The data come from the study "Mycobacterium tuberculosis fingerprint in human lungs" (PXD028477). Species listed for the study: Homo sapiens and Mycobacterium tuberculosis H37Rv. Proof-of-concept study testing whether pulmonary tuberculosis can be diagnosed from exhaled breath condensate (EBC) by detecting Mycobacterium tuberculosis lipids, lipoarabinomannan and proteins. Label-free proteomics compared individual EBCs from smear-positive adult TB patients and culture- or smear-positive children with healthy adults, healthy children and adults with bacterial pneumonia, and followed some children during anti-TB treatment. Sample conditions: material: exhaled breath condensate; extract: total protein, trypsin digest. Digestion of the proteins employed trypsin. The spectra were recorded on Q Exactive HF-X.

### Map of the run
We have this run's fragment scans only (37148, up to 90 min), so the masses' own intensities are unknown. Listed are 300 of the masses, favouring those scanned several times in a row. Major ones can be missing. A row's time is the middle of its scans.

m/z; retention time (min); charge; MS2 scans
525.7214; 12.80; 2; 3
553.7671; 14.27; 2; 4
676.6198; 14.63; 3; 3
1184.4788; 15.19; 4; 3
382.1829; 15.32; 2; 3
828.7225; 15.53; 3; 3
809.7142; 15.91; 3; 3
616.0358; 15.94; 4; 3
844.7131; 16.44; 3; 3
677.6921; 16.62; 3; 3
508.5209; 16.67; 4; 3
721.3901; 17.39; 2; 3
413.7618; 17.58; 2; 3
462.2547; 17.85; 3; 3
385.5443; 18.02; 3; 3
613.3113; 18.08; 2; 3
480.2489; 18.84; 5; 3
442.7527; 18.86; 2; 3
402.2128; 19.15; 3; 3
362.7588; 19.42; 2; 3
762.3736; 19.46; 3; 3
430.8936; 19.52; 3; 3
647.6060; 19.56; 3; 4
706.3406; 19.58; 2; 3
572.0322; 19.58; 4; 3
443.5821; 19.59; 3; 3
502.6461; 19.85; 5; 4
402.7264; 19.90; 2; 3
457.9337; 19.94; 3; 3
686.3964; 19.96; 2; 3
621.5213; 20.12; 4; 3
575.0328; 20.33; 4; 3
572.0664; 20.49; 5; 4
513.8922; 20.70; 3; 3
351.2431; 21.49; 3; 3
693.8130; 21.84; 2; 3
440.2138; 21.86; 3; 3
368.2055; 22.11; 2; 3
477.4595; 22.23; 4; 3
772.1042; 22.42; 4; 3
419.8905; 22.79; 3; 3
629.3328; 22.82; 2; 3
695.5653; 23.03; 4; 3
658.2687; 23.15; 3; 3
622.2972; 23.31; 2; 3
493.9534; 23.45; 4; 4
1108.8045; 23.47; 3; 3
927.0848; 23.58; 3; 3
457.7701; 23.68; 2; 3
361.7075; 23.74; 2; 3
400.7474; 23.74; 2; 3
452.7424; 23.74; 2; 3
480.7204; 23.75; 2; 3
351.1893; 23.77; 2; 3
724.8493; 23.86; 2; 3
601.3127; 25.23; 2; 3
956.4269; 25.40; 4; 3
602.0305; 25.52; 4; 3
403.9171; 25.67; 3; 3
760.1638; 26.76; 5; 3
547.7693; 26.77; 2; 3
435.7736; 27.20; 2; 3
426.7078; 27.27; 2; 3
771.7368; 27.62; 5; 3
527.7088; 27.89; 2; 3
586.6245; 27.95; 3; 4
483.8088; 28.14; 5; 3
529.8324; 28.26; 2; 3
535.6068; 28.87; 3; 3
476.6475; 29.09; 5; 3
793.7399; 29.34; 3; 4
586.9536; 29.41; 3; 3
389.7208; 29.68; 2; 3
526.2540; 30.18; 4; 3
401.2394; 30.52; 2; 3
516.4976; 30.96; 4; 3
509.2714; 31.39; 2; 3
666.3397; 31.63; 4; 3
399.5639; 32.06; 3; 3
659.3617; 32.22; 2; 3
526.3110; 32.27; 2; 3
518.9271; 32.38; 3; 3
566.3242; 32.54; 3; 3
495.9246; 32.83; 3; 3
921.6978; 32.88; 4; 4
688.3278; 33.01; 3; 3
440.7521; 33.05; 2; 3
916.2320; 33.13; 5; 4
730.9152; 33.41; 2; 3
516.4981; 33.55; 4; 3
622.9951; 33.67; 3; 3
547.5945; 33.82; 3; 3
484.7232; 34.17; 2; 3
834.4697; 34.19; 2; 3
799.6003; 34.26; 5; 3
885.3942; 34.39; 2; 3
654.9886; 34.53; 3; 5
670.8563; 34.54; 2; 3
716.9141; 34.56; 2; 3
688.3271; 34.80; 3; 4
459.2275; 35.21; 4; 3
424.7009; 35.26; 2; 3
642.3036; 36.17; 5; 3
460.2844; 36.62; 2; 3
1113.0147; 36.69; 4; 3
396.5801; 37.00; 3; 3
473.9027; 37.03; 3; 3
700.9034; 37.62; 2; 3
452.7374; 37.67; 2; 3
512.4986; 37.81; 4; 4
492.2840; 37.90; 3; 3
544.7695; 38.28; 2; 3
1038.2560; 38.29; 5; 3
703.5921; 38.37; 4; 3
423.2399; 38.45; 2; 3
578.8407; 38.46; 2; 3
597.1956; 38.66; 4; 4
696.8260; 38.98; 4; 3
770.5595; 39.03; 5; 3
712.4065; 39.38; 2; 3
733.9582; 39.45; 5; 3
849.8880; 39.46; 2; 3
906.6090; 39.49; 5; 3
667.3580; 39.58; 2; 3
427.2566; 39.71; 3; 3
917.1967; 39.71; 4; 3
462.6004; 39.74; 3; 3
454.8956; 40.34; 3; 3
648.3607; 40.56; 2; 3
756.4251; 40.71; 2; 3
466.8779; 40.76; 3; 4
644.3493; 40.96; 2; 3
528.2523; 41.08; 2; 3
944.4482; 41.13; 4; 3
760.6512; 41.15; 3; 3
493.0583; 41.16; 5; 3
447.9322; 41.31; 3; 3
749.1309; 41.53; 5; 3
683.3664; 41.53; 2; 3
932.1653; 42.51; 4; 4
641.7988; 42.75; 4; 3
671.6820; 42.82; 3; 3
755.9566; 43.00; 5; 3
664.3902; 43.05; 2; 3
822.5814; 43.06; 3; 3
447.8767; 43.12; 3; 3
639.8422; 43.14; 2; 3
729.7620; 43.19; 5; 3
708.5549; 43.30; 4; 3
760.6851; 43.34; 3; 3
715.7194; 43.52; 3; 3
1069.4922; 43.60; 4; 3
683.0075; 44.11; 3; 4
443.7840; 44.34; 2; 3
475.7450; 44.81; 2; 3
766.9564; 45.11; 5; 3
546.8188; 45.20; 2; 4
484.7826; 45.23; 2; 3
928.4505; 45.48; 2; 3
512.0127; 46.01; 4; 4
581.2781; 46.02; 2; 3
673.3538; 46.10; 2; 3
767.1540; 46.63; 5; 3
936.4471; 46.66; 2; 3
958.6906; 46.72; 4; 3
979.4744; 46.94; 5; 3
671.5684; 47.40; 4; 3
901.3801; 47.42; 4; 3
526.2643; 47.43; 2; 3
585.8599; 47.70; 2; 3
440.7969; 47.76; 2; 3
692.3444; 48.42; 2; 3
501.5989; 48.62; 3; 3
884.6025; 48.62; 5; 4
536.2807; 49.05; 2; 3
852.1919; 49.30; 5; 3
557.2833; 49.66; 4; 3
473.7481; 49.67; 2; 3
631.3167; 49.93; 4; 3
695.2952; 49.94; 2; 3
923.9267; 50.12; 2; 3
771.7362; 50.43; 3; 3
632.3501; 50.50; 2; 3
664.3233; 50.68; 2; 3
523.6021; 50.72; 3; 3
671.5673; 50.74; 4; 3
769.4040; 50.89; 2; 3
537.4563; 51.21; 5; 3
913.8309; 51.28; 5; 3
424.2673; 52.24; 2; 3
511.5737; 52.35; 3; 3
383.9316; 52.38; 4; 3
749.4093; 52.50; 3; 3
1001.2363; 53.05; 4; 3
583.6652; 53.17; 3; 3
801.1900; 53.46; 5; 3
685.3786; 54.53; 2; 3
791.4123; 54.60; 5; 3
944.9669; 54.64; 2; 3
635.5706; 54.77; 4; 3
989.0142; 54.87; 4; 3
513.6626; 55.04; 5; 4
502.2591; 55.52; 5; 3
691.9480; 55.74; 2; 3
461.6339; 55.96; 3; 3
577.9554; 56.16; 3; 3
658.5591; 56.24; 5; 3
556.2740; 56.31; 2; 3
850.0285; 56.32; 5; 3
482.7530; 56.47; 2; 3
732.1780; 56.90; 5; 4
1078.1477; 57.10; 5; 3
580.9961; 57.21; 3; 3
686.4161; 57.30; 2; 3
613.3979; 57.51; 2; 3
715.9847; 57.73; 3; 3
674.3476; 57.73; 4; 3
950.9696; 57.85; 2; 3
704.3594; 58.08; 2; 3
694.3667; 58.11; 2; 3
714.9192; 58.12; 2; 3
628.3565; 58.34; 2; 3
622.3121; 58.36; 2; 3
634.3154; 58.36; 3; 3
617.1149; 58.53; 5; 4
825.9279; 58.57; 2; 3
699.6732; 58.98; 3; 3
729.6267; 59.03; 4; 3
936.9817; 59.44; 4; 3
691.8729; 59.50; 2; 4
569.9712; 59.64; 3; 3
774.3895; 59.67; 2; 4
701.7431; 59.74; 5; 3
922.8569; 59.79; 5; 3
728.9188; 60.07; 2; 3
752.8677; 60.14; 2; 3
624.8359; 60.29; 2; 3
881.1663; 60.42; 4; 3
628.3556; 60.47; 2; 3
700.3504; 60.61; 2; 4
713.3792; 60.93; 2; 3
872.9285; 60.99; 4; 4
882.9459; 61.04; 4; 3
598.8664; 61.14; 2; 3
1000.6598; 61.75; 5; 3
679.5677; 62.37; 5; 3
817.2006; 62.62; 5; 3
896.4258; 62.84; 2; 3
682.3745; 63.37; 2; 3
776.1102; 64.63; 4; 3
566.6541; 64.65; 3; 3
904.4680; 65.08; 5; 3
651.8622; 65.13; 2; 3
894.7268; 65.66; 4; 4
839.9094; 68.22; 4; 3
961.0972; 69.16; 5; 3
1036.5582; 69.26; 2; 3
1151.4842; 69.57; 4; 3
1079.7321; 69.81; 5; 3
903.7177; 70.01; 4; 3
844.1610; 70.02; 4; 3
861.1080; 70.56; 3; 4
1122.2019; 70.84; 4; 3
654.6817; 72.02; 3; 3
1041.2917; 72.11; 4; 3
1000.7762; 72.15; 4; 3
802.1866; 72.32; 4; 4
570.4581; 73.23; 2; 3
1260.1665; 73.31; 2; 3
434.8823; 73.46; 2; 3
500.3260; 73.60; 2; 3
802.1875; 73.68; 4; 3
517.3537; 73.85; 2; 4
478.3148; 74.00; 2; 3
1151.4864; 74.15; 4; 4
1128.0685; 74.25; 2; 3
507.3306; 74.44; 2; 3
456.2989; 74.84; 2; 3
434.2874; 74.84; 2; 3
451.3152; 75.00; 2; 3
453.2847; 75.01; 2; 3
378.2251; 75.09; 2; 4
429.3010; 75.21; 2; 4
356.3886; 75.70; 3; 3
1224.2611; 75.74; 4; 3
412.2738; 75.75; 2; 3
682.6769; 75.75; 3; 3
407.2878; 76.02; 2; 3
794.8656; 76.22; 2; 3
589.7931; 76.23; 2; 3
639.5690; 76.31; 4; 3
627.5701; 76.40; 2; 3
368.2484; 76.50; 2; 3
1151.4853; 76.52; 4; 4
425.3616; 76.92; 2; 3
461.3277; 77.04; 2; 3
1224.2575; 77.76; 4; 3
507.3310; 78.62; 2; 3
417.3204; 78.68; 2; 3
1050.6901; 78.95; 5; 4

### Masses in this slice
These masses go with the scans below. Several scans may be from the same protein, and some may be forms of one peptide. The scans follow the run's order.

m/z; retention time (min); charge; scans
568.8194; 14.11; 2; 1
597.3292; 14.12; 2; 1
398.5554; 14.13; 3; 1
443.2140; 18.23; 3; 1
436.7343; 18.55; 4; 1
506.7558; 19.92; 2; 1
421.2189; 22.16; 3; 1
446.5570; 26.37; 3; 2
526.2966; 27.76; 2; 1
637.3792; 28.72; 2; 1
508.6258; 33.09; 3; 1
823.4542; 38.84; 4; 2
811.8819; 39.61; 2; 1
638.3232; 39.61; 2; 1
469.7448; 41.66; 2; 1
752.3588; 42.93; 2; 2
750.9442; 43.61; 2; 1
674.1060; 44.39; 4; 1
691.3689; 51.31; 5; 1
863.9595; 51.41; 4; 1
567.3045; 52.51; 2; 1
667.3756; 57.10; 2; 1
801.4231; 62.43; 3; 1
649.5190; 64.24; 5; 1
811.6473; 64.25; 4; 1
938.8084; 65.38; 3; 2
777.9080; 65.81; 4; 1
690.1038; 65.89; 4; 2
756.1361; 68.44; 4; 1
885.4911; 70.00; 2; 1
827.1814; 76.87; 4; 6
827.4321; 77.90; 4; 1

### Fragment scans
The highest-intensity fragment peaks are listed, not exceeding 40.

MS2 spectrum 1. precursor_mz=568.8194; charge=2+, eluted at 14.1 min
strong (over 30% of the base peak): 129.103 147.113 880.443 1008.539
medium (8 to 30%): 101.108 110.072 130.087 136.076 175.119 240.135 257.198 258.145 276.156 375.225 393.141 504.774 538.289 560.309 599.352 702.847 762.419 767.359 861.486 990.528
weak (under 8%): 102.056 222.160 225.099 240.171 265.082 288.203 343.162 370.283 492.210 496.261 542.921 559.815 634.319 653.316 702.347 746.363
Interpretation: KKINDYVEK (confidence 99%)
What each peak is:
y1-H2O 129.103
y7 880.443
y1 147.113
y8 1008.539
y2-H2O 258.145
y6 767.359
y2 276.156
y1-NH3 130.087
y8++ 504.774
y4 538.289
b8 990.528
prec-NH3++ 560.309
b7 861.486
b2 257.198
b5 599.352
a1 101.108
int NDY 393.141
y3 375.225
b6 762.419
imm. Y 136.076
b2-NH3 240.171
y5 653.316
int IND 343.162
b3 370.283
imm. E 102.056
int NDYV 492.210
y8-NH3++ 496.261
prec-H2O++ 559.815

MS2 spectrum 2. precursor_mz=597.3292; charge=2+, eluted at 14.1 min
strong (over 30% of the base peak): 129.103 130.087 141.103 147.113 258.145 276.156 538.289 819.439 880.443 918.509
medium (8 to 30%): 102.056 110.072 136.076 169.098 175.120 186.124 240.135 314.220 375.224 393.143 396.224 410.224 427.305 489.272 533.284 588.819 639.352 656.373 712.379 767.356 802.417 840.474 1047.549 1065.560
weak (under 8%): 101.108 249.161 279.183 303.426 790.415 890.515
Against scan 1, this peptide measures about 57.02 Da heavier. Shared peaks include scan 1's y1, y2, y3, y4, y6 and y7. Moved by the same mass: that scan's b2 to 314.220, b3 to 427.305, b5 to 656.373, b6 to 819.439, b7 to 918.509.
Interpretation: KK(cam)INDYVEK (confidence 85%)
What each peak is:
y1-H2O 129.103
y1 147.113
y2-H2O 258.145
y7 880.443
y2 276.156
y1-NH3 130.087
b7 918.509
b6 819.439
y4 538.289
y8++ 533.284
b2 314.220
b5 656.373
y8 1065.560
imm. Y 136.076
b8 1047.549
prec-NH3++ 588.819
y3 375.224
y6 767.356
imm. E 102.056
b6-NH3 802.417
b5-NH3 639.352
b6++ 410.224
int NDY 393.143
b3 427.305
a7 890.515
a1 101.108

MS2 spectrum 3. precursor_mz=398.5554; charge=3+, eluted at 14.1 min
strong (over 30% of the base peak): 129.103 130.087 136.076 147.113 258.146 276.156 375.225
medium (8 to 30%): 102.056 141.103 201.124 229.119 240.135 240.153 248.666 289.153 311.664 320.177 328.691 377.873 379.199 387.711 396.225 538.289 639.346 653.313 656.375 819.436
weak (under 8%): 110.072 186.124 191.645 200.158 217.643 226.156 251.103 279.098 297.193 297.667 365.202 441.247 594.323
Same neutral mass as scan 2, at another charge and at about the same time. A modification may sit on another residue here, which would move the fragments between the two sites. Shared peaks include that scan's b5, b6, y1, y2, y3 and y4.
Interpretation: K(cam)KINDYVEK (confidence 65%) or KK(cam)INDYVEK (confidence 10%)
What each peak is (first sequence):
imm. Y 136.076
y1 147.113
y1-H2O 129.103
y3 375.225
y2-H2O 258.146
y1-NH3 130.087
y2 276.156
y4 538.289
b5-NH3 639.346
b5-NH3++ 320.177
b5 656.375
b5++ 328.691
imm. E 102.056
y5 653.313
b6 819.436
int VE 229.119
int VE-CO 201.124
int DY 279.098
b2-NH3 297.193
int DY-CO 251.103

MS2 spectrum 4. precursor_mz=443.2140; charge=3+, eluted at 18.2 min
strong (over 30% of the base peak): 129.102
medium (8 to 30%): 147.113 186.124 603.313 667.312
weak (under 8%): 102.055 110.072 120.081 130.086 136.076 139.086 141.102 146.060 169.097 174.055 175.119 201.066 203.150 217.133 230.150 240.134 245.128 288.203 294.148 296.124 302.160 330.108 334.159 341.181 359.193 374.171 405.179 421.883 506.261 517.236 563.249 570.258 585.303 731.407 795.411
Interpretation: GKW(diox)EKPFEM(ox)K (confidence 85%)
What each peak is:
y1-H2O 129.102
y5 667.312
y5-CH4SO 603.313
b2 186.124
y1 147.113
y5++ 334.159
y2 294.148
y2-CH4SO 230.150
int PFE 374.171
y1-NH3 130.086
y4 570.258
b2-NH3 169.097
y4-CH4SO 506.261
y5-CH4SO++ 302.160
y3-H2O 405.179
imm. F 120.081
y8-NH3++ 563.249
y6-CH4SO 731.407
prec-CH4SO+++ 421.883
imm. E 102.055
y3-CH4SO 359.193
y6 795.411

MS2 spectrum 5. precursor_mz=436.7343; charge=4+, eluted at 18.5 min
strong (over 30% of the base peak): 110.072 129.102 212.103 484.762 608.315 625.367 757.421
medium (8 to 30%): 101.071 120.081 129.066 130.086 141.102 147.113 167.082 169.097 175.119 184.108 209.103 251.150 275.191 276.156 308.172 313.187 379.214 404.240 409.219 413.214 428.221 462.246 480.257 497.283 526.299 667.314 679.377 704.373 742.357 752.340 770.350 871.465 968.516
Interpretation: AHVTAQPAPNPEDLKR (confidence 99%)
What each peak is:
y6 757.421
int PN 212.103
imm. H 110.072
b6 608.315
y8++ 484.762
b2 209.103
y1 175.119
int PA-CO 141.102
b5 480.257
y6++ 379.214
b3 308.172
b5-H2O 462.246
imm. Q 101.071
b4 409.219
int PA 169.097
int PN-CO 184.108
y7 871.465
y8 968.516

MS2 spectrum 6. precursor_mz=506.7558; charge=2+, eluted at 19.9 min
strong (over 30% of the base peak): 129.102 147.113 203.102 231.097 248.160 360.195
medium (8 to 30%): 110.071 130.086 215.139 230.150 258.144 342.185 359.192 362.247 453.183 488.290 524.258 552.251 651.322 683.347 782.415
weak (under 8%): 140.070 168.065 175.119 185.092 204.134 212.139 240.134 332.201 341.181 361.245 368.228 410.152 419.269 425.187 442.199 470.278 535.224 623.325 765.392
Interpretation: TEVSNNHVL (confidence 60%)
What each peak is:
a2 203.102
b2 231.097
y6 683.347
y7 782.415
imm. H 110.071
int SNNH 453.183
y7-NH3 765.392
y3 368.228

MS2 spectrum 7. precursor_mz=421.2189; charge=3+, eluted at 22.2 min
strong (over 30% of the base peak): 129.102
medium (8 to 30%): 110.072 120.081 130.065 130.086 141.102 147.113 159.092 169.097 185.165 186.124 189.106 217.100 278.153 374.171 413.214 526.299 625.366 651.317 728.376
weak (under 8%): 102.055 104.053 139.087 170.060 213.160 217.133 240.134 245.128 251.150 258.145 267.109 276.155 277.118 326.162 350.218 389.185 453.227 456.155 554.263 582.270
Interpretation: GKWE(-h2o)KPFEMK (confidence 85%)
What each peak is:
y1-H2O 129.102
y1 147.113
y1-NH3 130.086
imm. W 159.092
y5 651.317
y2 278.153
int PFE 374.171
b2 186.124
b2-NH3 169.097
imm. F 120.081
imm. M 104.053
y3-H2O 389.185
y4 554.263
y5++ 326.162
imm. E 102.055

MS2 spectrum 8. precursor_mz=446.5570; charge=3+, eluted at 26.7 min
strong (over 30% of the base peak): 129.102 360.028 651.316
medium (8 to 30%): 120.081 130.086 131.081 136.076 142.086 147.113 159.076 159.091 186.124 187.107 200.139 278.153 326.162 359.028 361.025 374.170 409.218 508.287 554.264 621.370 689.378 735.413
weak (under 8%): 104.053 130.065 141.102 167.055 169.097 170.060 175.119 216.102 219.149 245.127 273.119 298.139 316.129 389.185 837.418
Relative to scan 7, this peptide measures about 76.01 Da heavier. Recurring here: that scan's b2, y1, y2, y4, y5 and y5++.
Interpretation: GKWEK(cm)PFEMK (confidence 75%)
What each peak is:
y1-H2O 129.102
y5 651.316
imm. W 159.091
y1 147.113
int PFE 374.170
y2 278.153
imm. F 120.081
b2 186.124
y1-NH3 130.086
y4 554.264
y5++ 326.162
y3-H2O 389.185
y6 837.418
b2-NH3 169.097
imm. M 104.053

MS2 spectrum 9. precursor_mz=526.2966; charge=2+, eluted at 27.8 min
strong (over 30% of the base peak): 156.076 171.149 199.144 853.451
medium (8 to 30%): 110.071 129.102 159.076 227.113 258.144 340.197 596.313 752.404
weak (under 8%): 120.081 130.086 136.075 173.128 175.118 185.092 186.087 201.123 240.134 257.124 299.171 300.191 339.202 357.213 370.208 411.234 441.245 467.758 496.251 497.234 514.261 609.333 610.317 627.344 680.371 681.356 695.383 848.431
Interpretation: VVTGVANALAH (confidence 99%)
What each peak is:
a2 171.149
b2 199.144
y1 156.076
y9 853.451
y6 596.313
y2 227.113
y8 752.404
int VTG 258.144
imm. H 110.071
y3 340.197
int TG 159.076
y4 411.234
int ANA 257.124
int VT 201.123
y7 695.383
b4 357.213
int ANAL 370.208
y10-H2O++ 467.758
b4-H2O 339.202
int VTG-H2O 240.134
b3 300.191
int NAL 299.171
int VT-CO 173.128
int AN 186.087

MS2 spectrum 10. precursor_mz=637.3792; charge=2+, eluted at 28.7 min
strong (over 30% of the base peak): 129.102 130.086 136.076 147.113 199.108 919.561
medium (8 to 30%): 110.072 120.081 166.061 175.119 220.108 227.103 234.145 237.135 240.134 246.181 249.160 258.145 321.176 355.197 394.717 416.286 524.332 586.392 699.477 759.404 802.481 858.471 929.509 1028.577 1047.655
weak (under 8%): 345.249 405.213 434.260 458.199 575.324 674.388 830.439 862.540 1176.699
Interpretation: PEKGYLAVAVVK (confidence 99%)
What each peak is:
y1-H2O 129.102
y1 147.113
y1-NH3 130.086
imm. Y 136.076
a2 199.108
y9 919.561
b2 227.103
y2 246.181
y10++ 524.332
int EK-H2O 240.134
y10 1047.655
b9 929.509
y7 699.477
y4 416.286
y6 586.392
b10 1028.577
b3 355.197
b7 759.404
int EK 258.145
b8 858.471
y3 345.249
y8 862.540
int GYLA 405.213
y11 1176.699

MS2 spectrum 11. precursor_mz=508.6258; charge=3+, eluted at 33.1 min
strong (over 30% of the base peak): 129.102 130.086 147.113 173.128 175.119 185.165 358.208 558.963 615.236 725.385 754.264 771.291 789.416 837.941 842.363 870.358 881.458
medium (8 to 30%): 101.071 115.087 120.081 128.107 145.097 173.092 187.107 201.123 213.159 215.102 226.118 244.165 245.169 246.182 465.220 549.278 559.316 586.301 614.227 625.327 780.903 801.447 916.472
Interpretation: VLLVDGK(cam)GVPMPNK (confidence 35%)
What each peak is:
y1-H2O 129.102
y1 147.113
a2 185.165
y1-NH3 130.086
y3 358.208
b2 213.159
y5 586.301

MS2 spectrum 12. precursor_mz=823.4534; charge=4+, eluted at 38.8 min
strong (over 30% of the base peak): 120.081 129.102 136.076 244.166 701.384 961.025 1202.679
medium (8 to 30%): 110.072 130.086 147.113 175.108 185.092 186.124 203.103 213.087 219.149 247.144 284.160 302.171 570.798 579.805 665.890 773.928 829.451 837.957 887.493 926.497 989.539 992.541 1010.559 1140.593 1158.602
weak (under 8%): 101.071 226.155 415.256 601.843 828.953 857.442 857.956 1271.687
Interpretation: TTVLVK(cam)NEESLVFVQTDKPIYKPEQTVK (confidence 50%) or TTVLVKNE(cam)ESLVFVQTDKPIYKPEQTVK (confidence 10%) or TTVLVKNEE(cam)SLVFVQTDKPIYKPEQTVK (confidence 10%)
What each peak is (first sequence):
y1-H2O 129.102
y16++ 961.025
imm. Y 136.076
y6 701.384
y10 1202.679
imm. F 120.081
y15++ 887.493
b3-H2O 284.160
y1-NH3 130.086
b2-H2O 185.092
y14++ 837.957
y1 147.113
b2 203.103
y14-NH3++ 829.451
y17++ 1010.559
b10-H2O++ 570.798
int VF-CO 219.149
a2 175.108
y13++ 773.928
b10 1158.602
int VF 247.144
b10-H2O 1140.593
b3 302.171
y11++ 665.890
y8 992.541
b10++ 579.805
y23+++ 926.497
y10++ 601.843
y14-H2O++ 828.953
int KP 226.155
b4 415.256
imm. Q 101.071
b11 1271.687

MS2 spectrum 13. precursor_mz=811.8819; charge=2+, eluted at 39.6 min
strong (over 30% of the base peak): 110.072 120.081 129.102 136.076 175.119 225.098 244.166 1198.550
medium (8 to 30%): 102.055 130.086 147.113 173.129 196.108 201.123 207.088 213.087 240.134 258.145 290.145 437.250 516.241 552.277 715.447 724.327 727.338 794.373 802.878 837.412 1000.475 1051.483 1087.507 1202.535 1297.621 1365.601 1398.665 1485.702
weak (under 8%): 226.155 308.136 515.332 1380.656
Interpretation: HSTVFD(-h2o)NLPNPEDR (confidence 85%)
What each peak is:
imm. H 110.072
b2 225.098
y1 175.119
imm. F 120.081
y10 1198.550
y12 1398.665
y13 1485.702
y6 727.338
int TV-CO 173.129
prec-H2O++ 802.878
y11 1297.621
y9 1051.483
b2-H2O 207.088
y2 290.145
int TV 201.123
y4 516.241
imm. E 102.055
b3-H2O 308.136
y12-H2O 1380.656

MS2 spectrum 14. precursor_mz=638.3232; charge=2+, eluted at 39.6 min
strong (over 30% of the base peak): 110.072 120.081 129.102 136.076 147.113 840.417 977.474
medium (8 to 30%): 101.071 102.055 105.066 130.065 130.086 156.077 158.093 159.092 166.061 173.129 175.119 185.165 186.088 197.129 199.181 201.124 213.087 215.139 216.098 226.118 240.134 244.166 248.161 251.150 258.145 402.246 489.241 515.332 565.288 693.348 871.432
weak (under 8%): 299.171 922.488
Interpretation: NAIHFQGFWR (confidence 99%)
What each peak is:
imm. H 110.072
imm. F 120.081
y7 977.474
y6 840.417
y1 175.119
b2 186.088
y7++ 489.241
a2 158.093
int IH 251.150
y5 693.348
imm. W 159.092
imm. Q 101.071
y4 565.288
b3 299.171

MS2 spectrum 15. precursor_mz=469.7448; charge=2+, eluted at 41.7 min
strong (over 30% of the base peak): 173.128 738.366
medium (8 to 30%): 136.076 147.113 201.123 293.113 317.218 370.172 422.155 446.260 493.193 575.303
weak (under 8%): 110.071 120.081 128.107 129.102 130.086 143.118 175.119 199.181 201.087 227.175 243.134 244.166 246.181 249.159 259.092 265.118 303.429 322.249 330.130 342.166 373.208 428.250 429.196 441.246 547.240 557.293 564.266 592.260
Interpretation: SLYEEAVK (confidence 99%)
What each peak is:
a2 173.128
y6 738.366
imm. Y 136.076
int YEEA 493.193
b2 201.123
y5 575.303
int YE 293.113
y1 147.113
y4 446.260
int YEE 422.155
y3 317.218
y1-H2O 129.102
y2 246.181
int EEA 330.130
int YE-CO 265.118
y1-NH3 130.086
y5-H2O 557.293
int EA 201.087
y4-H2O 428.250
int EEAV 429.196
int EE 259.092

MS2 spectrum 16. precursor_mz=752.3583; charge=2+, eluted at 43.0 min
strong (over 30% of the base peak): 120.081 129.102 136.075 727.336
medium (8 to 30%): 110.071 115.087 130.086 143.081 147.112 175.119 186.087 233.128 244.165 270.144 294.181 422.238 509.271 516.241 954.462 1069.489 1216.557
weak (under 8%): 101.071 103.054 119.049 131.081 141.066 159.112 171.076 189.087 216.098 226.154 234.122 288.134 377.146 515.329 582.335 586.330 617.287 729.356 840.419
Compared with scan 13, the neutral mass is about 119.05 Da lighter. Shared peaks include scan 13's y1, y4 and y6.
Interpretation: STVFDNLPNPEDR (confidence 99%)
What each peak is:
imm. F 120.081
y6 727.336
y1 175.119
b3-H2O 270.144
y10 1216.557
y9 1069.489
int LPNP 422.238
y8 954.462
y4 516.241
y7 840.419
b2-H2O 171.076
b2 189.087
int FDN 377.146

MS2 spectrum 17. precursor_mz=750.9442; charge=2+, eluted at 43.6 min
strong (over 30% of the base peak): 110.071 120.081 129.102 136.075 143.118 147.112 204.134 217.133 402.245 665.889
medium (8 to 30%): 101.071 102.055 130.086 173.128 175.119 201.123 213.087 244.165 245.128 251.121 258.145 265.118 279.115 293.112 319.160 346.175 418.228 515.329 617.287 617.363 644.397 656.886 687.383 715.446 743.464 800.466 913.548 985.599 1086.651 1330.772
Interpretation: GIPFTGK(cam)VLLVDGK (confidence 70%)
What each peak is:
y1-H2O 129.102
y12++ 665.889
imm. F 120.081
y2 204.134
int PF-CO 217.133
y1 147.112
a2 143.118
y3 319.160
y10 1086.651
y1-NH3 130.086
int PF 245.128
y9 985.599
y12-H2O++ 656.886
y11++ 617.363
y6 644.397
int PFT 346.175
y12 1330.772
int PFTGK(cam)V 687.383
y4 418.228
y7 743.464

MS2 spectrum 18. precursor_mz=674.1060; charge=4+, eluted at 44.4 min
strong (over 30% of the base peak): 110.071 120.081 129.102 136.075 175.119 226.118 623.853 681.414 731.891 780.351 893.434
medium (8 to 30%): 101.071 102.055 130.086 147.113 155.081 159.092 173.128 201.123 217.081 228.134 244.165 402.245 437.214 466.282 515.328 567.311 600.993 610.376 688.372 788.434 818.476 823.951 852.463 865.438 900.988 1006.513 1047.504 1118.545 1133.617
Interpretation: AVEHLDDLPGALSELSDLHAHK(cam)LR (confidence 40%) or AVEHLDDLPGALSELSDLHAH(cam)KLR (confidence 35%)
What each peak is (first sequence):
y12++ 731.891
b8 893.434
b7 780.351
imm. H 110.071
int PGA 226.118
y1 175.119
y5 681.414
y10++ 623.853
y6 818.476
y13++ 788.434
y15++ 852.463
y9++ 567.311
int PG 155.081
y4 610.376
b11 1118.545
y16+++ 600.993
y11++ 688.372
y7++ 466.282
y14++ 823.951
int LS 201.123
int LS-CO 173.128
y16++ 900.988
b10 1047.504
int SE 217.081
imm. E 102.055
y9 1133.617
b4 437.214
a8 865.438

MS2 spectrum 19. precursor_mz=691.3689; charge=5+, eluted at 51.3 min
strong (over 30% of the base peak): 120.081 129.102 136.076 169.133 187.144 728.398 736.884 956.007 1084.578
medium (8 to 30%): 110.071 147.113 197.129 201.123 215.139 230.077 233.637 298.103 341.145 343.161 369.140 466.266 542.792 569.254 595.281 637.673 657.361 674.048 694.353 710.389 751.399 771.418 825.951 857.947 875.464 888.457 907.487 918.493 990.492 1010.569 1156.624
Interpretation: EADAVTLDGGLVYEAGLKPNNLKPVVAEFHGTK (confidence 60%)
What each peak is:
y10 1084.578
y1-H2O 129.102
imm. F 120.081
int TL-CO 187.144
imm. Y 136.076
int PV-CO 169.133
b4-H2O 369.140
int PV 197.129
b3-H2O 298.103
y21+++ 771.418
y10++ 542.792
y21++ 1156.624
int LDGG 343.161
y1 147.113
imm. H 110.071
y19++ 1010.569
int DGG 230.077
y15++ 825.951
y8 888.457
int TL 215.139
y26+++ 918.493
int VT 201.123
b6-H2O 569.254
y19+++ 674.048

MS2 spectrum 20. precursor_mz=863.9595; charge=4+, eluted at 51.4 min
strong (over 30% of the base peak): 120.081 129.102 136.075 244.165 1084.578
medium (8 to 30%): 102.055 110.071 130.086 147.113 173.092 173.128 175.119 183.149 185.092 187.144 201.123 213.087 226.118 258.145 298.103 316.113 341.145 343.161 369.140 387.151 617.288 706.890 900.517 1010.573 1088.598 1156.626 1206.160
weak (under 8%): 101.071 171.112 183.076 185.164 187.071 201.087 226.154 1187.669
Interpretation: EADAVTLDGGLVYEAGLKPNNLKPVVAEFHGTK (confidence 90%)
What each peak is:
y1-H2O 129.102
imm. Y 136.075
y10 1084.578
imm. F 120.081
y1 147.113
y21++ 1156.626
imm. H 110.071
b3-H2O 298.103
y1-NH3 130.086
b4-H2O 369.140
b4 387.151
a1 102.055
b3 316.113
a2 173.092
int LDGG 343.161
y19++ 1010.573
y22++ 1206.160
int VT 201.123
int VT-CO 173.128
int AD 187.071
b2 201.087
b2-H2O 183.076
int AV 171.112
int KP 226.154

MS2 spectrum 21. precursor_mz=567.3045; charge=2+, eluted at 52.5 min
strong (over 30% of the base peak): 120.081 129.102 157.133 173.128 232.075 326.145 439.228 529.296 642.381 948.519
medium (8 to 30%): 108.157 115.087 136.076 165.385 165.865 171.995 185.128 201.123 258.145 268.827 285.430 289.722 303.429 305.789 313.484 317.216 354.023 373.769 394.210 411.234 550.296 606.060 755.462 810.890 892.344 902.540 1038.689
Interpretation: AC(cam)FILPDLGK (confidence 99%)
What each peak is:
b2 232.075
y1-H2O 129.102
y5 529.296
imm. F 120.081
y6 642.381
y3 317.216
y7 755.462
y8 902.540

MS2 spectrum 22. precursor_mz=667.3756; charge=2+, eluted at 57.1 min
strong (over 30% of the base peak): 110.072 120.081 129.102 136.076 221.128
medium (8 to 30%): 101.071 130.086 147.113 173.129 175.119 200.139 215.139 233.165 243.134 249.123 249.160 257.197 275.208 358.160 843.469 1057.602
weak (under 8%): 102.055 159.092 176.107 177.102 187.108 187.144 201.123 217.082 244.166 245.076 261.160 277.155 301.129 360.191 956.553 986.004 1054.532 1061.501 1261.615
Interpretation: YLTINQLLAER (confidence 80%)
What each peak is:
imm. Y 136.076
y7 843.469
a2 249.160
y9 1057.602
imm. Q 101.071
y1 175.119
imm. E 102.055
b2 277.155
y8 956.553
b3-H2O 360.191

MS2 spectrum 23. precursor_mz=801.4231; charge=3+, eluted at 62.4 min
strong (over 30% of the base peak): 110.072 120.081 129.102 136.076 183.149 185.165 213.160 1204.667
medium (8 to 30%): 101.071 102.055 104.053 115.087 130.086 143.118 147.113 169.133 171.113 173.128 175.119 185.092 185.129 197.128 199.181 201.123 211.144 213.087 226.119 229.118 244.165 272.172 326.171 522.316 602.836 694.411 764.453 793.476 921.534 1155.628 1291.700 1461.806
Interpretation: IVEGQDAEVGLSPWQVMLFRK (confidence 90%)
What each peak is:
y1-H2O 129.102
imm. F 120.081
a2 185.165
b2 213.160
y9 1204.667
y12 1461.806
y1 147.113
y10 1291.700
imm. Q 101.071
imm. E 102.055
y1-NH3 130.086
imm. M 104.053
y9++ 602.836
y7 921.534
y6 793.476
y5 694.411

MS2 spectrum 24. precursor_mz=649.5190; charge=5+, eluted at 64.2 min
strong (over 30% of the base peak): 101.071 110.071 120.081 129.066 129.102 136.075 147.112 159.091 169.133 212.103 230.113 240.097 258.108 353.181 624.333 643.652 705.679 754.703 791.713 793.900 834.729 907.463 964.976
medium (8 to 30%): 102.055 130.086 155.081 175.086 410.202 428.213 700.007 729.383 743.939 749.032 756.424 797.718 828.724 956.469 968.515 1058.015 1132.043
Interpretation: EQLGPVTQEFWDNLEKETASLRQEMHK (confidence 90%)
What each peak is:
imm. F 120.081
b2-H2O 240.097
imm. W 159.091
y17+++ 705.679
y16++ 964.976
imm. H 110.071
y18+++ 754.703
a2 230.113
y1-H2O 129.102
b2 258.108
b3-H2O 353.181
y15++ 907.463
b6 624.333
y13++ 793.900
imm. Q 101.071
y1 147.112
y16+++ 643.652
y17++ 1058.015
a1 102.055
b4-H2O 410.202
y19+++ 797.718
b4 428.213
y1-NH3 130.086
y16-NH3++ 956.469
int GP 155.081
y12++ 729.383

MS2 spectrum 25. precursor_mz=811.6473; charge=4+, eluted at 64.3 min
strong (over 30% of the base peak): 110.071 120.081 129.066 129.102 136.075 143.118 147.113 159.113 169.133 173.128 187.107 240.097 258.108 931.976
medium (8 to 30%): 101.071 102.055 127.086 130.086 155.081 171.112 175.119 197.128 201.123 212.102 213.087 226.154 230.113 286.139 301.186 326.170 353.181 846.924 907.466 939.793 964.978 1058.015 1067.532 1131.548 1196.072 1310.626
The same neutral mass as scan 24, at another charge and at about the same time. Shared peaks include scan 24's b2, y1, y15++, y16++ and y17++.
Interpretation: EQLGPVTQEFWDNLEKETASLRQEMHK (confidence 90%)
What each peak is:
imm. F 120.081
y1-H2O 129.102
int VT-CO 173.128
b2-H2O 240.097
b2 258.108
int PV-CO 169.133
imm. H 110.071
int LG-CO 143.118
y1 147.113
y17++ 1058.015
a1 102.055
y18++ 1131.548
y21++ 1310.626
imm. Q 101.071
int GP 155.081
int VT 201.123
y1-NH3 130.086
a2 230.113
y15++ 907.466
y19++ 1196.072
y16++ 964.978
b3-H2O 353.181
int PV 197.128
int LG 171.112
int GP-CO 127.086

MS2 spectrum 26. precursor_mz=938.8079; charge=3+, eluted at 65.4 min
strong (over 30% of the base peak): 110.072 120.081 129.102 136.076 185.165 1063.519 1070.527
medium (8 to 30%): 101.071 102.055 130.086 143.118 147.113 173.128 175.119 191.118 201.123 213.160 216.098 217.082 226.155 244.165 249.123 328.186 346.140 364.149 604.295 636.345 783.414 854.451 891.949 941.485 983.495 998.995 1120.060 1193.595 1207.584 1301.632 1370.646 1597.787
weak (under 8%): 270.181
Interpretation: LVDTFLEDVK(cam)NLYHSEAFSINFR (confidence 90%)
What each peak is:
imm. F 120.081
a2 185.165
imm. H 110.072
imm. Y 136.076
y9 1070.527
y17++ 1063.519
y18++ 1120.060
y10 1207.584
b2 213.160
y15++ 941.485
y11 1370.646
y14++ 891.949
y7 854.451
y16++ 998.995
int SI-CO 173.128
y21++ 1301.632
int DTF-H2O 346.140
y8 983.495
y1 175.119
int SI 201.123
int DT 217.082
y19++ 1193.595
b3 328.186
y5 636.345
y6 783.414
y13 1597.787
int DTF 364.149
imm. E 102.055
y10++ 604.295
int TF 249.123

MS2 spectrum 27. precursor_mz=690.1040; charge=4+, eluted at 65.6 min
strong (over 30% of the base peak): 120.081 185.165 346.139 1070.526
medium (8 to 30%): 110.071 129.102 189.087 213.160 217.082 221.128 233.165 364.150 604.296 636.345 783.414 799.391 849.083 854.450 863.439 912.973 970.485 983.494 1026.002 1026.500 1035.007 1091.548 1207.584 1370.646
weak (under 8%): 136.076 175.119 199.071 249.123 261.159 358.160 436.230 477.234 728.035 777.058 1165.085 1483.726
Against scan 26, this peptide measures about 57.01 Da lighter. The peaks in common include that scan's y5, y6, y7, y8, y9, y10, y10++ and y11. Shifted by that mass, divided by the ion's charge: that scan's y14++ to 863.439, y15++ to 912.973, y16++ to 970.485, y17++ to 1035.007, y18++ to 1091.548.
Interpretation: LVDTFLEDVKNLYHSEAFSINFR (confidence 99%)
What each peak is:
a2 185.165
imm. F 120.081
y9 1070.526
int DTF-H2O 346.139
imm. H 110.071
y17++ 1035.007
y10 1207.584
y7 854.450
y8 983.494
b2 213.160
y18++ 1091.548
int DTF 364.150
y6 783.414
y16++ 970.485
y5 636.345
y10++ 604.296
y14++ 863.439
y11 1370.646
y17-NH3++ 1026.500
int DT 217.082
y15++ 912.973
y21+++ 849.083
int TF-CO 221.128
y17-H2O++ 1026.002
y13++ 799.391
int FL-CO 233.165
int DT-CO 189.087
imm. Y 136.076
y19++ 1165.085
int TF 249.123
y19+++ 777.058
y1 175.119
y12 1483.726
y3 436.230
y18+++ 728.035
int FL 261.159
int LED 358.160
int DTFL 477.234
int DT-H2O 199.071

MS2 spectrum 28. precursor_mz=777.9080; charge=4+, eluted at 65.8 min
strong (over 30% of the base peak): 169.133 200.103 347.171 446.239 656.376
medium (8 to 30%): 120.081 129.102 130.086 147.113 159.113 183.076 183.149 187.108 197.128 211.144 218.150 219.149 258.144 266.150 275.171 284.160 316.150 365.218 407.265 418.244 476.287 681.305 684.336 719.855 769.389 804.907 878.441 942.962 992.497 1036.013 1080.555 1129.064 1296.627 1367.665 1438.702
Interpretation: unidentified

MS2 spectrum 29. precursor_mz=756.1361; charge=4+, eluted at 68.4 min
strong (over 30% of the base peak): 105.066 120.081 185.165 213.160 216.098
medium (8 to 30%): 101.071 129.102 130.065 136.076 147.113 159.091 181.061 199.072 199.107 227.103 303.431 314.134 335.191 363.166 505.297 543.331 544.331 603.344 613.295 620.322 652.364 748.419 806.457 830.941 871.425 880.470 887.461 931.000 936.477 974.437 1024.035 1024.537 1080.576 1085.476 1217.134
Interpretation: SQFPESWLWTVIEDLKQADKN(deam)GISTK (confidence 99%)
What each peak is:
b2 216.098
int VI-CO 185.165
int VI 213.160
imm. F 120.081
y18++ isotope 1024.537
y18++ 1024.035
y1-H2O 129.102
y17++ 931.000
imm. W 159.091
b3 363.166
y5 505.297
y15++ 830.941
int PE 227.103
y19++ 1080.576
y7 748.419
y21++ 1217.134
int PE-CO 199.107
int PES 314.134
imm. Q 101.071
y6 620.322
b2-NH3 199.072
y1 147.113
y12++ 652.364
y3 335.191
int PESWL 613.295
y16++ 880.470

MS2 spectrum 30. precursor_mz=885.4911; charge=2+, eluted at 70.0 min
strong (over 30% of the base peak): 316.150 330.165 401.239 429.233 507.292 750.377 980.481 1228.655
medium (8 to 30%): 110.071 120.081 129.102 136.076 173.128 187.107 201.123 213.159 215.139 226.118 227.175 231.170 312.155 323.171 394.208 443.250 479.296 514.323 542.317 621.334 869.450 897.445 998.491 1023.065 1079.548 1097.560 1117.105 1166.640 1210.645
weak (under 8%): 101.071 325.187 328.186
Interpretation: ITDVIPPQAINEFTVL (confidence 90%)
What each peak is:
b4 429.233
y11 1228.655
b3 330.165
a4 401.239
int TDV 316.150
int PPQAI 507.292
imm. F 120.081
int PPQA 394.208
b3-H2O 312.155
int PPQAIN 621.334
b2 215.139
int PPQ 323.171
b5 542.317
a5 514.323
y2 231.170
y11-H2O 1210.645
y2-H2O 213.159
imm. Q 101.071
int DVI 328.186

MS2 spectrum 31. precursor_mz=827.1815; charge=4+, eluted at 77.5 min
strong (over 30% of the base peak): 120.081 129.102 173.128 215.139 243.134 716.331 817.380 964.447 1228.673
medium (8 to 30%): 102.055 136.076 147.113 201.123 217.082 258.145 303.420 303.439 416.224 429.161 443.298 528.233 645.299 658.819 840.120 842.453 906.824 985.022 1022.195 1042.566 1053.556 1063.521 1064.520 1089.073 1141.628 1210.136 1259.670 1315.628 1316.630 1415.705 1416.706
Interpretation: LESEETVVLEAHGGQGTIQVSVTVHDFPAKK (confidence 90%)
What each peak is:
a2 215.139
b2 243.134
y11 1228.673
imm. F 120.081
int TV-CO 173.128
y1-H2O 129.102
y24++ 1259.670
y23++ 1210.136
y7 842.453
y9 1042.566
imm. E 102.055
int ES 217.082
y20++ 1053.556
y24+++ 840.120
int TV 201.123
y19++ 985.022
y10 1141.628
y26+++ 906.824
y21++ 1089.073
y4 443.298
y1 147.113

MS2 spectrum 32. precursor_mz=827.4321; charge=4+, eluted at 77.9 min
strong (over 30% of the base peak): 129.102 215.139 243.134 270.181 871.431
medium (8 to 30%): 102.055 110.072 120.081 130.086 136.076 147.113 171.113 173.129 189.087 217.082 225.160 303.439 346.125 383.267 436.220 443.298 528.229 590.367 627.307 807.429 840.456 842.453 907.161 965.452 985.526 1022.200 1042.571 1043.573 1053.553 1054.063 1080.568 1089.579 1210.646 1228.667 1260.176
Interpretation: LESEETVVLEAHGGQ(deam)GTIQVSVTVHDFPAKK (confidence 35%) or LESEETVVLEAHGGQGTIQ(deam)VSVTVHDFPAKK (confidence 30%) or LESEETVVLEAHGGQGTIQVSVTVHDFPAKK selected as M+1 (confidence 20%)
What each peak is (first sequence):
a2 215.139
b2 243.134
y1-H2O 129.102
imm. F 120.081
y11 1228.667
y20++ 1054.063
y1 147.113
y29+++ 1022.200
y5 590.367
y9 isotope 1043.573
y7 842.453
y4 443.298
y23+++ 807.429
y9 1042.571
y24++ 1260.176
int ES 217.082
int ESE 346.125
y23++ 1210.646
imm. H 110.072
y19++ 985.526
int ES-CO 189.087
imm. E 102.055
y26+++ 907.161
y21++ 1089.579
y24+++ 840.456
y1-NH3 130.086
y21-H2O++ 1080.568

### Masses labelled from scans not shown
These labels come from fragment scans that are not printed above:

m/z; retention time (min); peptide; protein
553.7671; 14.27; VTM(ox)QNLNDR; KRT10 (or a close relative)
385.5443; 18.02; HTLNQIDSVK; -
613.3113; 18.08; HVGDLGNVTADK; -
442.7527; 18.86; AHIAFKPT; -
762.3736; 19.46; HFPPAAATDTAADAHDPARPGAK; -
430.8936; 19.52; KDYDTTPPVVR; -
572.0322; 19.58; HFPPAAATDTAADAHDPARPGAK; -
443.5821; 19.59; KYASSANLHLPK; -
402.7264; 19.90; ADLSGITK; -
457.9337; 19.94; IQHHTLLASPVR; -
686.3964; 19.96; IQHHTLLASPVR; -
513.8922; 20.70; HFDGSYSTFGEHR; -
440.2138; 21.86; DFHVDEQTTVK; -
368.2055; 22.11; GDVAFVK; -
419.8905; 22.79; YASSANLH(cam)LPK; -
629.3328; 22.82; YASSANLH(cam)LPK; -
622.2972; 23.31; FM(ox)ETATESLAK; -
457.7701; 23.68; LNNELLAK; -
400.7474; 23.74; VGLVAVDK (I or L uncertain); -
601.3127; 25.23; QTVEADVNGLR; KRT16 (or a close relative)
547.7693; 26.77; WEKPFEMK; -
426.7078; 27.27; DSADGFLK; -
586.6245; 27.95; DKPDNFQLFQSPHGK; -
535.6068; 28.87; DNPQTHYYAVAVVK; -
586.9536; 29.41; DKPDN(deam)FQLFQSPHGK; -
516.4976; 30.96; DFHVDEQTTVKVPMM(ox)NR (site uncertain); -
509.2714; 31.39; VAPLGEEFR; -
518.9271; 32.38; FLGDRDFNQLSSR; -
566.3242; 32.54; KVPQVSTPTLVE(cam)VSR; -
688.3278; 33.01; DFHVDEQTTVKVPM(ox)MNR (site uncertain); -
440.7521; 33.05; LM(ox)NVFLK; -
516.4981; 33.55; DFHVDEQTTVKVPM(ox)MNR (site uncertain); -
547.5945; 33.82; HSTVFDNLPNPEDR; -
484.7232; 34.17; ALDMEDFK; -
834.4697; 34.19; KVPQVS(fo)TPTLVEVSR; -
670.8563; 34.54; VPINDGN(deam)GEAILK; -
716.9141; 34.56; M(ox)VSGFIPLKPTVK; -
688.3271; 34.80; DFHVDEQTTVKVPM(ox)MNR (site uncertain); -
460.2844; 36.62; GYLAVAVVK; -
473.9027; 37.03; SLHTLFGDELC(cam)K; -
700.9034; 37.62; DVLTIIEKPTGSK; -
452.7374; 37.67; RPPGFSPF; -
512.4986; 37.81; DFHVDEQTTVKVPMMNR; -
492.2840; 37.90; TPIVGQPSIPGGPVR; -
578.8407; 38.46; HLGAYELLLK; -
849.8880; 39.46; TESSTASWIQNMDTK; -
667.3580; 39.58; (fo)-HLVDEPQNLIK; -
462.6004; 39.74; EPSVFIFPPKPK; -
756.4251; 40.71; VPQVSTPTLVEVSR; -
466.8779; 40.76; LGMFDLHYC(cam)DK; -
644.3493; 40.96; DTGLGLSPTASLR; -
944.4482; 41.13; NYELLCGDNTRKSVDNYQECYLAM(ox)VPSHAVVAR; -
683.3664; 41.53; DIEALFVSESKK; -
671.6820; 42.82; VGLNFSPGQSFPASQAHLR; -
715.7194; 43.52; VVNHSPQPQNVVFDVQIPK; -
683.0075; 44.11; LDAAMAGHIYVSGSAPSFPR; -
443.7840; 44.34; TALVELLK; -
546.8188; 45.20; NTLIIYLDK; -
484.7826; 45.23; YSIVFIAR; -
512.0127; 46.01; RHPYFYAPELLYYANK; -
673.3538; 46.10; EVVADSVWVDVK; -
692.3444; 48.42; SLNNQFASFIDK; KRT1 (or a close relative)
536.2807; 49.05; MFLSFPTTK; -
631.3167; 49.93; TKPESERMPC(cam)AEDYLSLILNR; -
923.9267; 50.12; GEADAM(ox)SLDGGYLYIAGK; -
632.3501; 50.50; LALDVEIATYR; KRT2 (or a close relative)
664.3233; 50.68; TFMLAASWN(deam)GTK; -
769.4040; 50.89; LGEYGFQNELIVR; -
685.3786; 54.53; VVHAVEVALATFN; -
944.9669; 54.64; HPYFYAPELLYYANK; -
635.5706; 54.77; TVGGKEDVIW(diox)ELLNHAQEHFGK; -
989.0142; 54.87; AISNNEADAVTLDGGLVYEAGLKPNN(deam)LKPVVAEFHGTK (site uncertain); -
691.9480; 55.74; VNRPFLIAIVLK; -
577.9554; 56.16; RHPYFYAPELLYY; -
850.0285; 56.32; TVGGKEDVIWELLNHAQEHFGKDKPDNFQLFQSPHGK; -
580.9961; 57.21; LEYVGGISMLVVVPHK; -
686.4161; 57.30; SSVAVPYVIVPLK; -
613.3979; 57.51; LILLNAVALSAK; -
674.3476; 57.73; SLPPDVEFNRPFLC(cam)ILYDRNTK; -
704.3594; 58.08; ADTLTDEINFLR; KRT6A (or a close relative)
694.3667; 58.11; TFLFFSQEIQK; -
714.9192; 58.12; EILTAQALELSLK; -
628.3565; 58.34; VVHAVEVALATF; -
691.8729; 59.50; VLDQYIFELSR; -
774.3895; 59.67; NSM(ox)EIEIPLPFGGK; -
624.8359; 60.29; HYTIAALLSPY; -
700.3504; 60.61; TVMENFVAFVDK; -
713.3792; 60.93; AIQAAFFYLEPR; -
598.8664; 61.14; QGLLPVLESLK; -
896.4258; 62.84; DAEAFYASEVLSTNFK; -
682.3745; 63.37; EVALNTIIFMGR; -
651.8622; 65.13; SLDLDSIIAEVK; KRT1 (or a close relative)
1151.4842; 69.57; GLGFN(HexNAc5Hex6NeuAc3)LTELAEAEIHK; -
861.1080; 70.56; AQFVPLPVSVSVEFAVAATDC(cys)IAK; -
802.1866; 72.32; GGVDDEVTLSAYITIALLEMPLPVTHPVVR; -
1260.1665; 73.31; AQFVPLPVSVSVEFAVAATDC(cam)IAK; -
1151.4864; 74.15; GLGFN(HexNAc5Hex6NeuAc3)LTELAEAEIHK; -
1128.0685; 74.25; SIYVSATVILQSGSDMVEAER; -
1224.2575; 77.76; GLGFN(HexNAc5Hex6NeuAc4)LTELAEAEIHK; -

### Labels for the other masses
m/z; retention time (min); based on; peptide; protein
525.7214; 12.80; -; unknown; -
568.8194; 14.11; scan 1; KKINDYVEK; -
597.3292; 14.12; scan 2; KK(cam)INDYVEK; -
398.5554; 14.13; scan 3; K(cam)KINDYVEK (uncertain); -
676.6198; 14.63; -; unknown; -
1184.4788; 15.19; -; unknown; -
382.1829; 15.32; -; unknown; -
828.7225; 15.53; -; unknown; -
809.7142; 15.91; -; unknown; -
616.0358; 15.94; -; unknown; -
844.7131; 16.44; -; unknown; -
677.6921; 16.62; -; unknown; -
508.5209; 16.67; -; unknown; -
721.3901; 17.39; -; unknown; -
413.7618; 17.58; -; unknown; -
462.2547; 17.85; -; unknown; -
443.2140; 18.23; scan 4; GKW(diox)EKPFEM(ox)K; -
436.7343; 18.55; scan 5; AHVTAQPAPNPEDLKR; -
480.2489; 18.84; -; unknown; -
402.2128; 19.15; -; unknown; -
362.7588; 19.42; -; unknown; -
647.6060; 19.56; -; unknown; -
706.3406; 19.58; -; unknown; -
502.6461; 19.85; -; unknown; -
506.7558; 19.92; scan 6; TEVSNNHVL (uncertain); -
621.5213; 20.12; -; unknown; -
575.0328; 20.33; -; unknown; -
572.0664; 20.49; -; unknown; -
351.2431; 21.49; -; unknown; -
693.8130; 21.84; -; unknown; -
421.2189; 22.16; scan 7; GKWE(-h2o)KPFEMK; -
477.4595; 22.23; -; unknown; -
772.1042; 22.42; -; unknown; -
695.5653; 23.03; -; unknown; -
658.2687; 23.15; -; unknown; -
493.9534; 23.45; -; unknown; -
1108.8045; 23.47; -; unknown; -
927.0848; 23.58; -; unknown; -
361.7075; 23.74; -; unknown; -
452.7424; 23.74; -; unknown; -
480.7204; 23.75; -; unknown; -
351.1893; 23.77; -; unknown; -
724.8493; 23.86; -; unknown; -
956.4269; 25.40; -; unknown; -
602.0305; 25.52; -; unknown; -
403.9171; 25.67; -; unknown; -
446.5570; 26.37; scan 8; GKWEK(cm)PFEMK (uncertain); -
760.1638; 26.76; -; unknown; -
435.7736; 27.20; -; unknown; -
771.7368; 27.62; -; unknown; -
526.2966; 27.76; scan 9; VVTGVANALAH; -
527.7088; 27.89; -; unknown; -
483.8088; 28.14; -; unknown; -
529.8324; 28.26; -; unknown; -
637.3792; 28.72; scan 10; PEKGYLAVAVVK; -
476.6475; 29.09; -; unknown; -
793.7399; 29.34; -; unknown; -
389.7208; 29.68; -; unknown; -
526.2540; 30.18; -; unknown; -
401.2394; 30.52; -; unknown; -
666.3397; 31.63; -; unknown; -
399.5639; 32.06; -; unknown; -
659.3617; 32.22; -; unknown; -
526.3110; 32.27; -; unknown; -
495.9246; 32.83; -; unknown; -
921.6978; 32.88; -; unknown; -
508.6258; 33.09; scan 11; VLLVDGK(cam)GVPMPNK (only a guess); -
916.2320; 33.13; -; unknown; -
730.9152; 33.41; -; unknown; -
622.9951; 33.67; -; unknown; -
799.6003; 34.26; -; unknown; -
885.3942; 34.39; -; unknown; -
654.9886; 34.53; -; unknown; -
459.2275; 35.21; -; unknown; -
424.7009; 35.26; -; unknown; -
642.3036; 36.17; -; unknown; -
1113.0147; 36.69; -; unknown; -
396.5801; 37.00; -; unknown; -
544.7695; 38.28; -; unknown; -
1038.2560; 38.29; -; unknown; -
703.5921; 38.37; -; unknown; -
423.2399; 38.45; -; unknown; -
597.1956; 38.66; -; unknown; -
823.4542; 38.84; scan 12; TTVLVK(cam)NEESLVFVQTDKPIYKPEQTVK (uncertain); -
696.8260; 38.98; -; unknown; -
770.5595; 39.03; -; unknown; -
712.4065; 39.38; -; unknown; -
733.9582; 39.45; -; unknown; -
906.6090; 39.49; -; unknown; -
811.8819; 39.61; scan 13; HSTVFD(-h2o)NLPNPEDR; -
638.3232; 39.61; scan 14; NAIHFQGFWR; -
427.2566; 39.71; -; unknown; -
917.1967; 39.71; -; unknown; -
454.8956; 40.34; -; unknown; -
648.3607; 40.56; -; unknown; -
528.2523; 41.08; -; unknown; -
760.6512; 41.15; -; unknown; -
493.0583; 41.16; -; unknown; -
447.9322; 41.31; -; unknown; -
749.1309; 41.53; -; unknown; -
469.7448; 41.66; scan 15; SLYEEAVK; -
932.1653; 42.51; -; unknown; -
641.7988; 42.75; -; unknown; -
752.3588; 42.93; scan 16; STVFDNLPNPEDR; -
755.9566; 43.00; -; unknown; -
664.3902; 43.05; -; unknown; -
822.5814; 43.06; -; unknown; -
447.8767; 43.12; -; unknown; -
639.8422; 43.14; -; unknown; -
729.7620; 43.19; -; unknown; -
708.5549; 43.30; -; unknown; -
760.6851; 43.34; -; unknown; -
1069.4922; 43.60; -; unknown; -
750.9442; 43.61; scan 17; GIPFTGK(cam)VLLVDGK (uncertain); -
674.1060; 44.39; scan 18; AVEHLDDLPGALSELSDLHAHK(cam)LR (only a guess); -
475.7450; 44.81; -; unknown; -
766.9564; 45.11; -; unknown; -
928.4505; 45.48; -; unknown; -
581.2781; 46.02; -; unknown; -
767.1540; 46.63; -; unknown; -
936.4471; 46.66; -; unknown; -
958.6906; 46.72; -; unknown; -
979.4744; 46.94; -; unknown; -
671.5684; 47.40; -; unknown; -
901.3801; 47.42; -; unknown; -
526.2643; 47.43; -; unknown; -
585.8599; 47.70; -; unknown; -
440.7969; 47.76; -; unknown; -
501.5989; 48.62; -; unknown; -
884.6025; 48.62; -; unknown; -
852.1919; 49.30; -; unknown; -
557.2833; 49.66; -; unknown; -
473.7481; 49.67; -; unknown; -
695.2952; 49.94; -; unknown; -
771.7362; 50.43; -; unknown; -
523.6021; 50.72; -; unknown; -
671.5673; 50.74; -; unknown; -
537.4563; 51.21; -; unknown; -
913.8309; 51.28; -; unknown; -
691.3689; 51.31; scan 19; EADAVTLDGGLVYEAGLKPNNLKPVVAEFHGTK (uncertain); -
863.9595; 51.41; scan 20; EADAVTLDGGLVYEAGLKPNNLKPVVAEFHGTK; -
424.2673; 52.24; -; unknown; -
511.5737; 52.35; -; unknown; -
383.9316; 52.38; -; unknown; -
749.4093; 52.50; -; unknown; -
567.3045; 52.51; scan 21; AC(cam)FILPDLGK; -
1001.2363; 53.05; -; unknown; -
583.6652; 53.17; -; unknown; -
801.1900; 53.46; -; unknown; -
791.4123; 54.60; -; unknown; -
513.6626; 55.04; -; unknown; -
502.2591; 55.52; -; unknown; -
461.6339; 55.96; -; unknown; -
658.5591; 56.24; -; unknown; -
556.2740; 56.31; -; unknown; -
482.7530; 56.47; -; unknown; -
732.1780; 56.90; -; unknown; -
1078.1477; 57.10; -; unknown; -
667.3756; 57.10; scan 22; YLTINQLLAER (uncertain); -
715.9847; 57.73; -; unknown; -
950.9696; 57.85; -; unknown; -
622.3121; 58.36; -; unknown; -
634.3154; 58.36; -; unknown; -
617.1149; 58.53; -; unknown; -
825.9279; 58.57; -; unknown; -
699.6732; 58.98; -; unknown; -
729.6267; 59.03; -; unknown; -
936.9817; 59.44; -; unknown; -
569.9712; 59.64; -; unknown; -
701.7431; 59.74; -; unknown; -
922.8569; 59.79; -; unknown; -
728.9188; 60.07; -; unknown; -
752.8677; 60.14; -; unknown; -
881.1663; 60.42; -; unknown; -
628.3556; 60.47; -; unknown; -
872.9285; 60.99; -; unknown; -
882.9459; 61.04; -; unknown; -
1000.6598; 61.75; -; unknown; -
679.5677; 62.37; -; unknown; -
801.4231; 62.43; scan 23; IVEGQDAEVGLSPWQVMLFRK; -
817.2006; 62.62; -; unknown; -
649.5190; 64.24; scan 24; EQLGPVTQEFWDNLEKETASLRQEMHK; -
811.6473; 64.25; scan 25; EQLGPVTQEFWDNLEKETASLRQEMHK; -
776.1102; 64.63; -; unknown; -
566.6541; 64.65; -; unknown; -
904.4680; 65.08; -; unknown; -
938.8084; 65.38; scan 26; LVDTFLEDVK(cam)NLYHSEAFSINFR; -
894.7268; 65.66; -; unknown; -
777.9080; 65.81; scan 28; unknown; -
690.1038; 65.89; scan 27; LVDTFLEDVKNLYHSEAFSINFR; -
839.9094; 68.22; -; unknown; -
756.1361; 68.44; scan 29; SQFPESWLWTVIEDLKQADKN(deam)GISTK; -
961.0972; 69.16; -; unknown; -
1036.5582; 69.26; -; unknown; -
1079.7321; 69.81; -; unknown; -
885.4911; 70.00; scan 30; ITDVIPPQAINEFTVL; -
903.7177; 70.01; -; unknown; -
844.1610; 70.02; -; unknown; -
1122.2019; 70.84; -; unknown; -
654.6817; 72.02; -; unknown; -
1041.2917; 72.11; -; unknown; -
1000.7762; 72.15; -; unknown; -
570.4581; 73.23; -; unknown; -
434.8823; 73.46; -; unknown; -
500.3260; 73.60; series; probably a PEG-type polymer or detergent, one of a series 44.026 Da apart in neutral mass; -
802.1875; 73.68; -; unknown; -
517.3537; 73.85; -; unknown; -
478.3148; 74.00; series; probably a PEG-type polymer or detergent, one of a series 44.026 Da apart in neutral mass; -
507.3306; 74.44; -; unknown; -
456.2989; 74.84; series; probably a PEG-type polymer or detergent, one of a series 44.026 Da apart in neutral mass; -
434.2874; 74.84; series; probably a PEG-type polymer or detergent, one of a series 44.026 Da apart in neutral mass; -
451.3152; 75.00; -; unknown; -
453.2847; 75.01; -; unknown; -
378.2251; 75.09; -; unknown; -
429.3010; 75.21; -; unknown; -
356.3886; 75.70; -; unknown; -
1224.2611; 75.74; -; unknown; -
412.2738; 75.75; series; probably a PEG-type polymer or detergent, one of a series 44.026 Da apart in neutral mass; -
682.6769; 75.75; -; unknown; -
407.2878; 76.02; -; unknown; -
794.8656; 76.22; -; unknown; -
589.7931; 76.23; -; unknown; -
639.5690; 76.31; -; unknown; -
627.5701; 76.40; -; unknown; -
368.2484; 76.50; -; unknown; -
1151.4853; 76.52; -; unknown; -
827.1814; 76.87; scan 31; LESEETVVLEAHGGQGTIQVSVTVHDFPAKK; -
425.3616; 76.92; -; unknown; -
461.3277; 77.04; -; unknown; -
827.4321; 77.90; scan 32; LESEETVVLEAHGGQ(deam)GTIQVSVTVHDFPAKK (modification uncertain); -
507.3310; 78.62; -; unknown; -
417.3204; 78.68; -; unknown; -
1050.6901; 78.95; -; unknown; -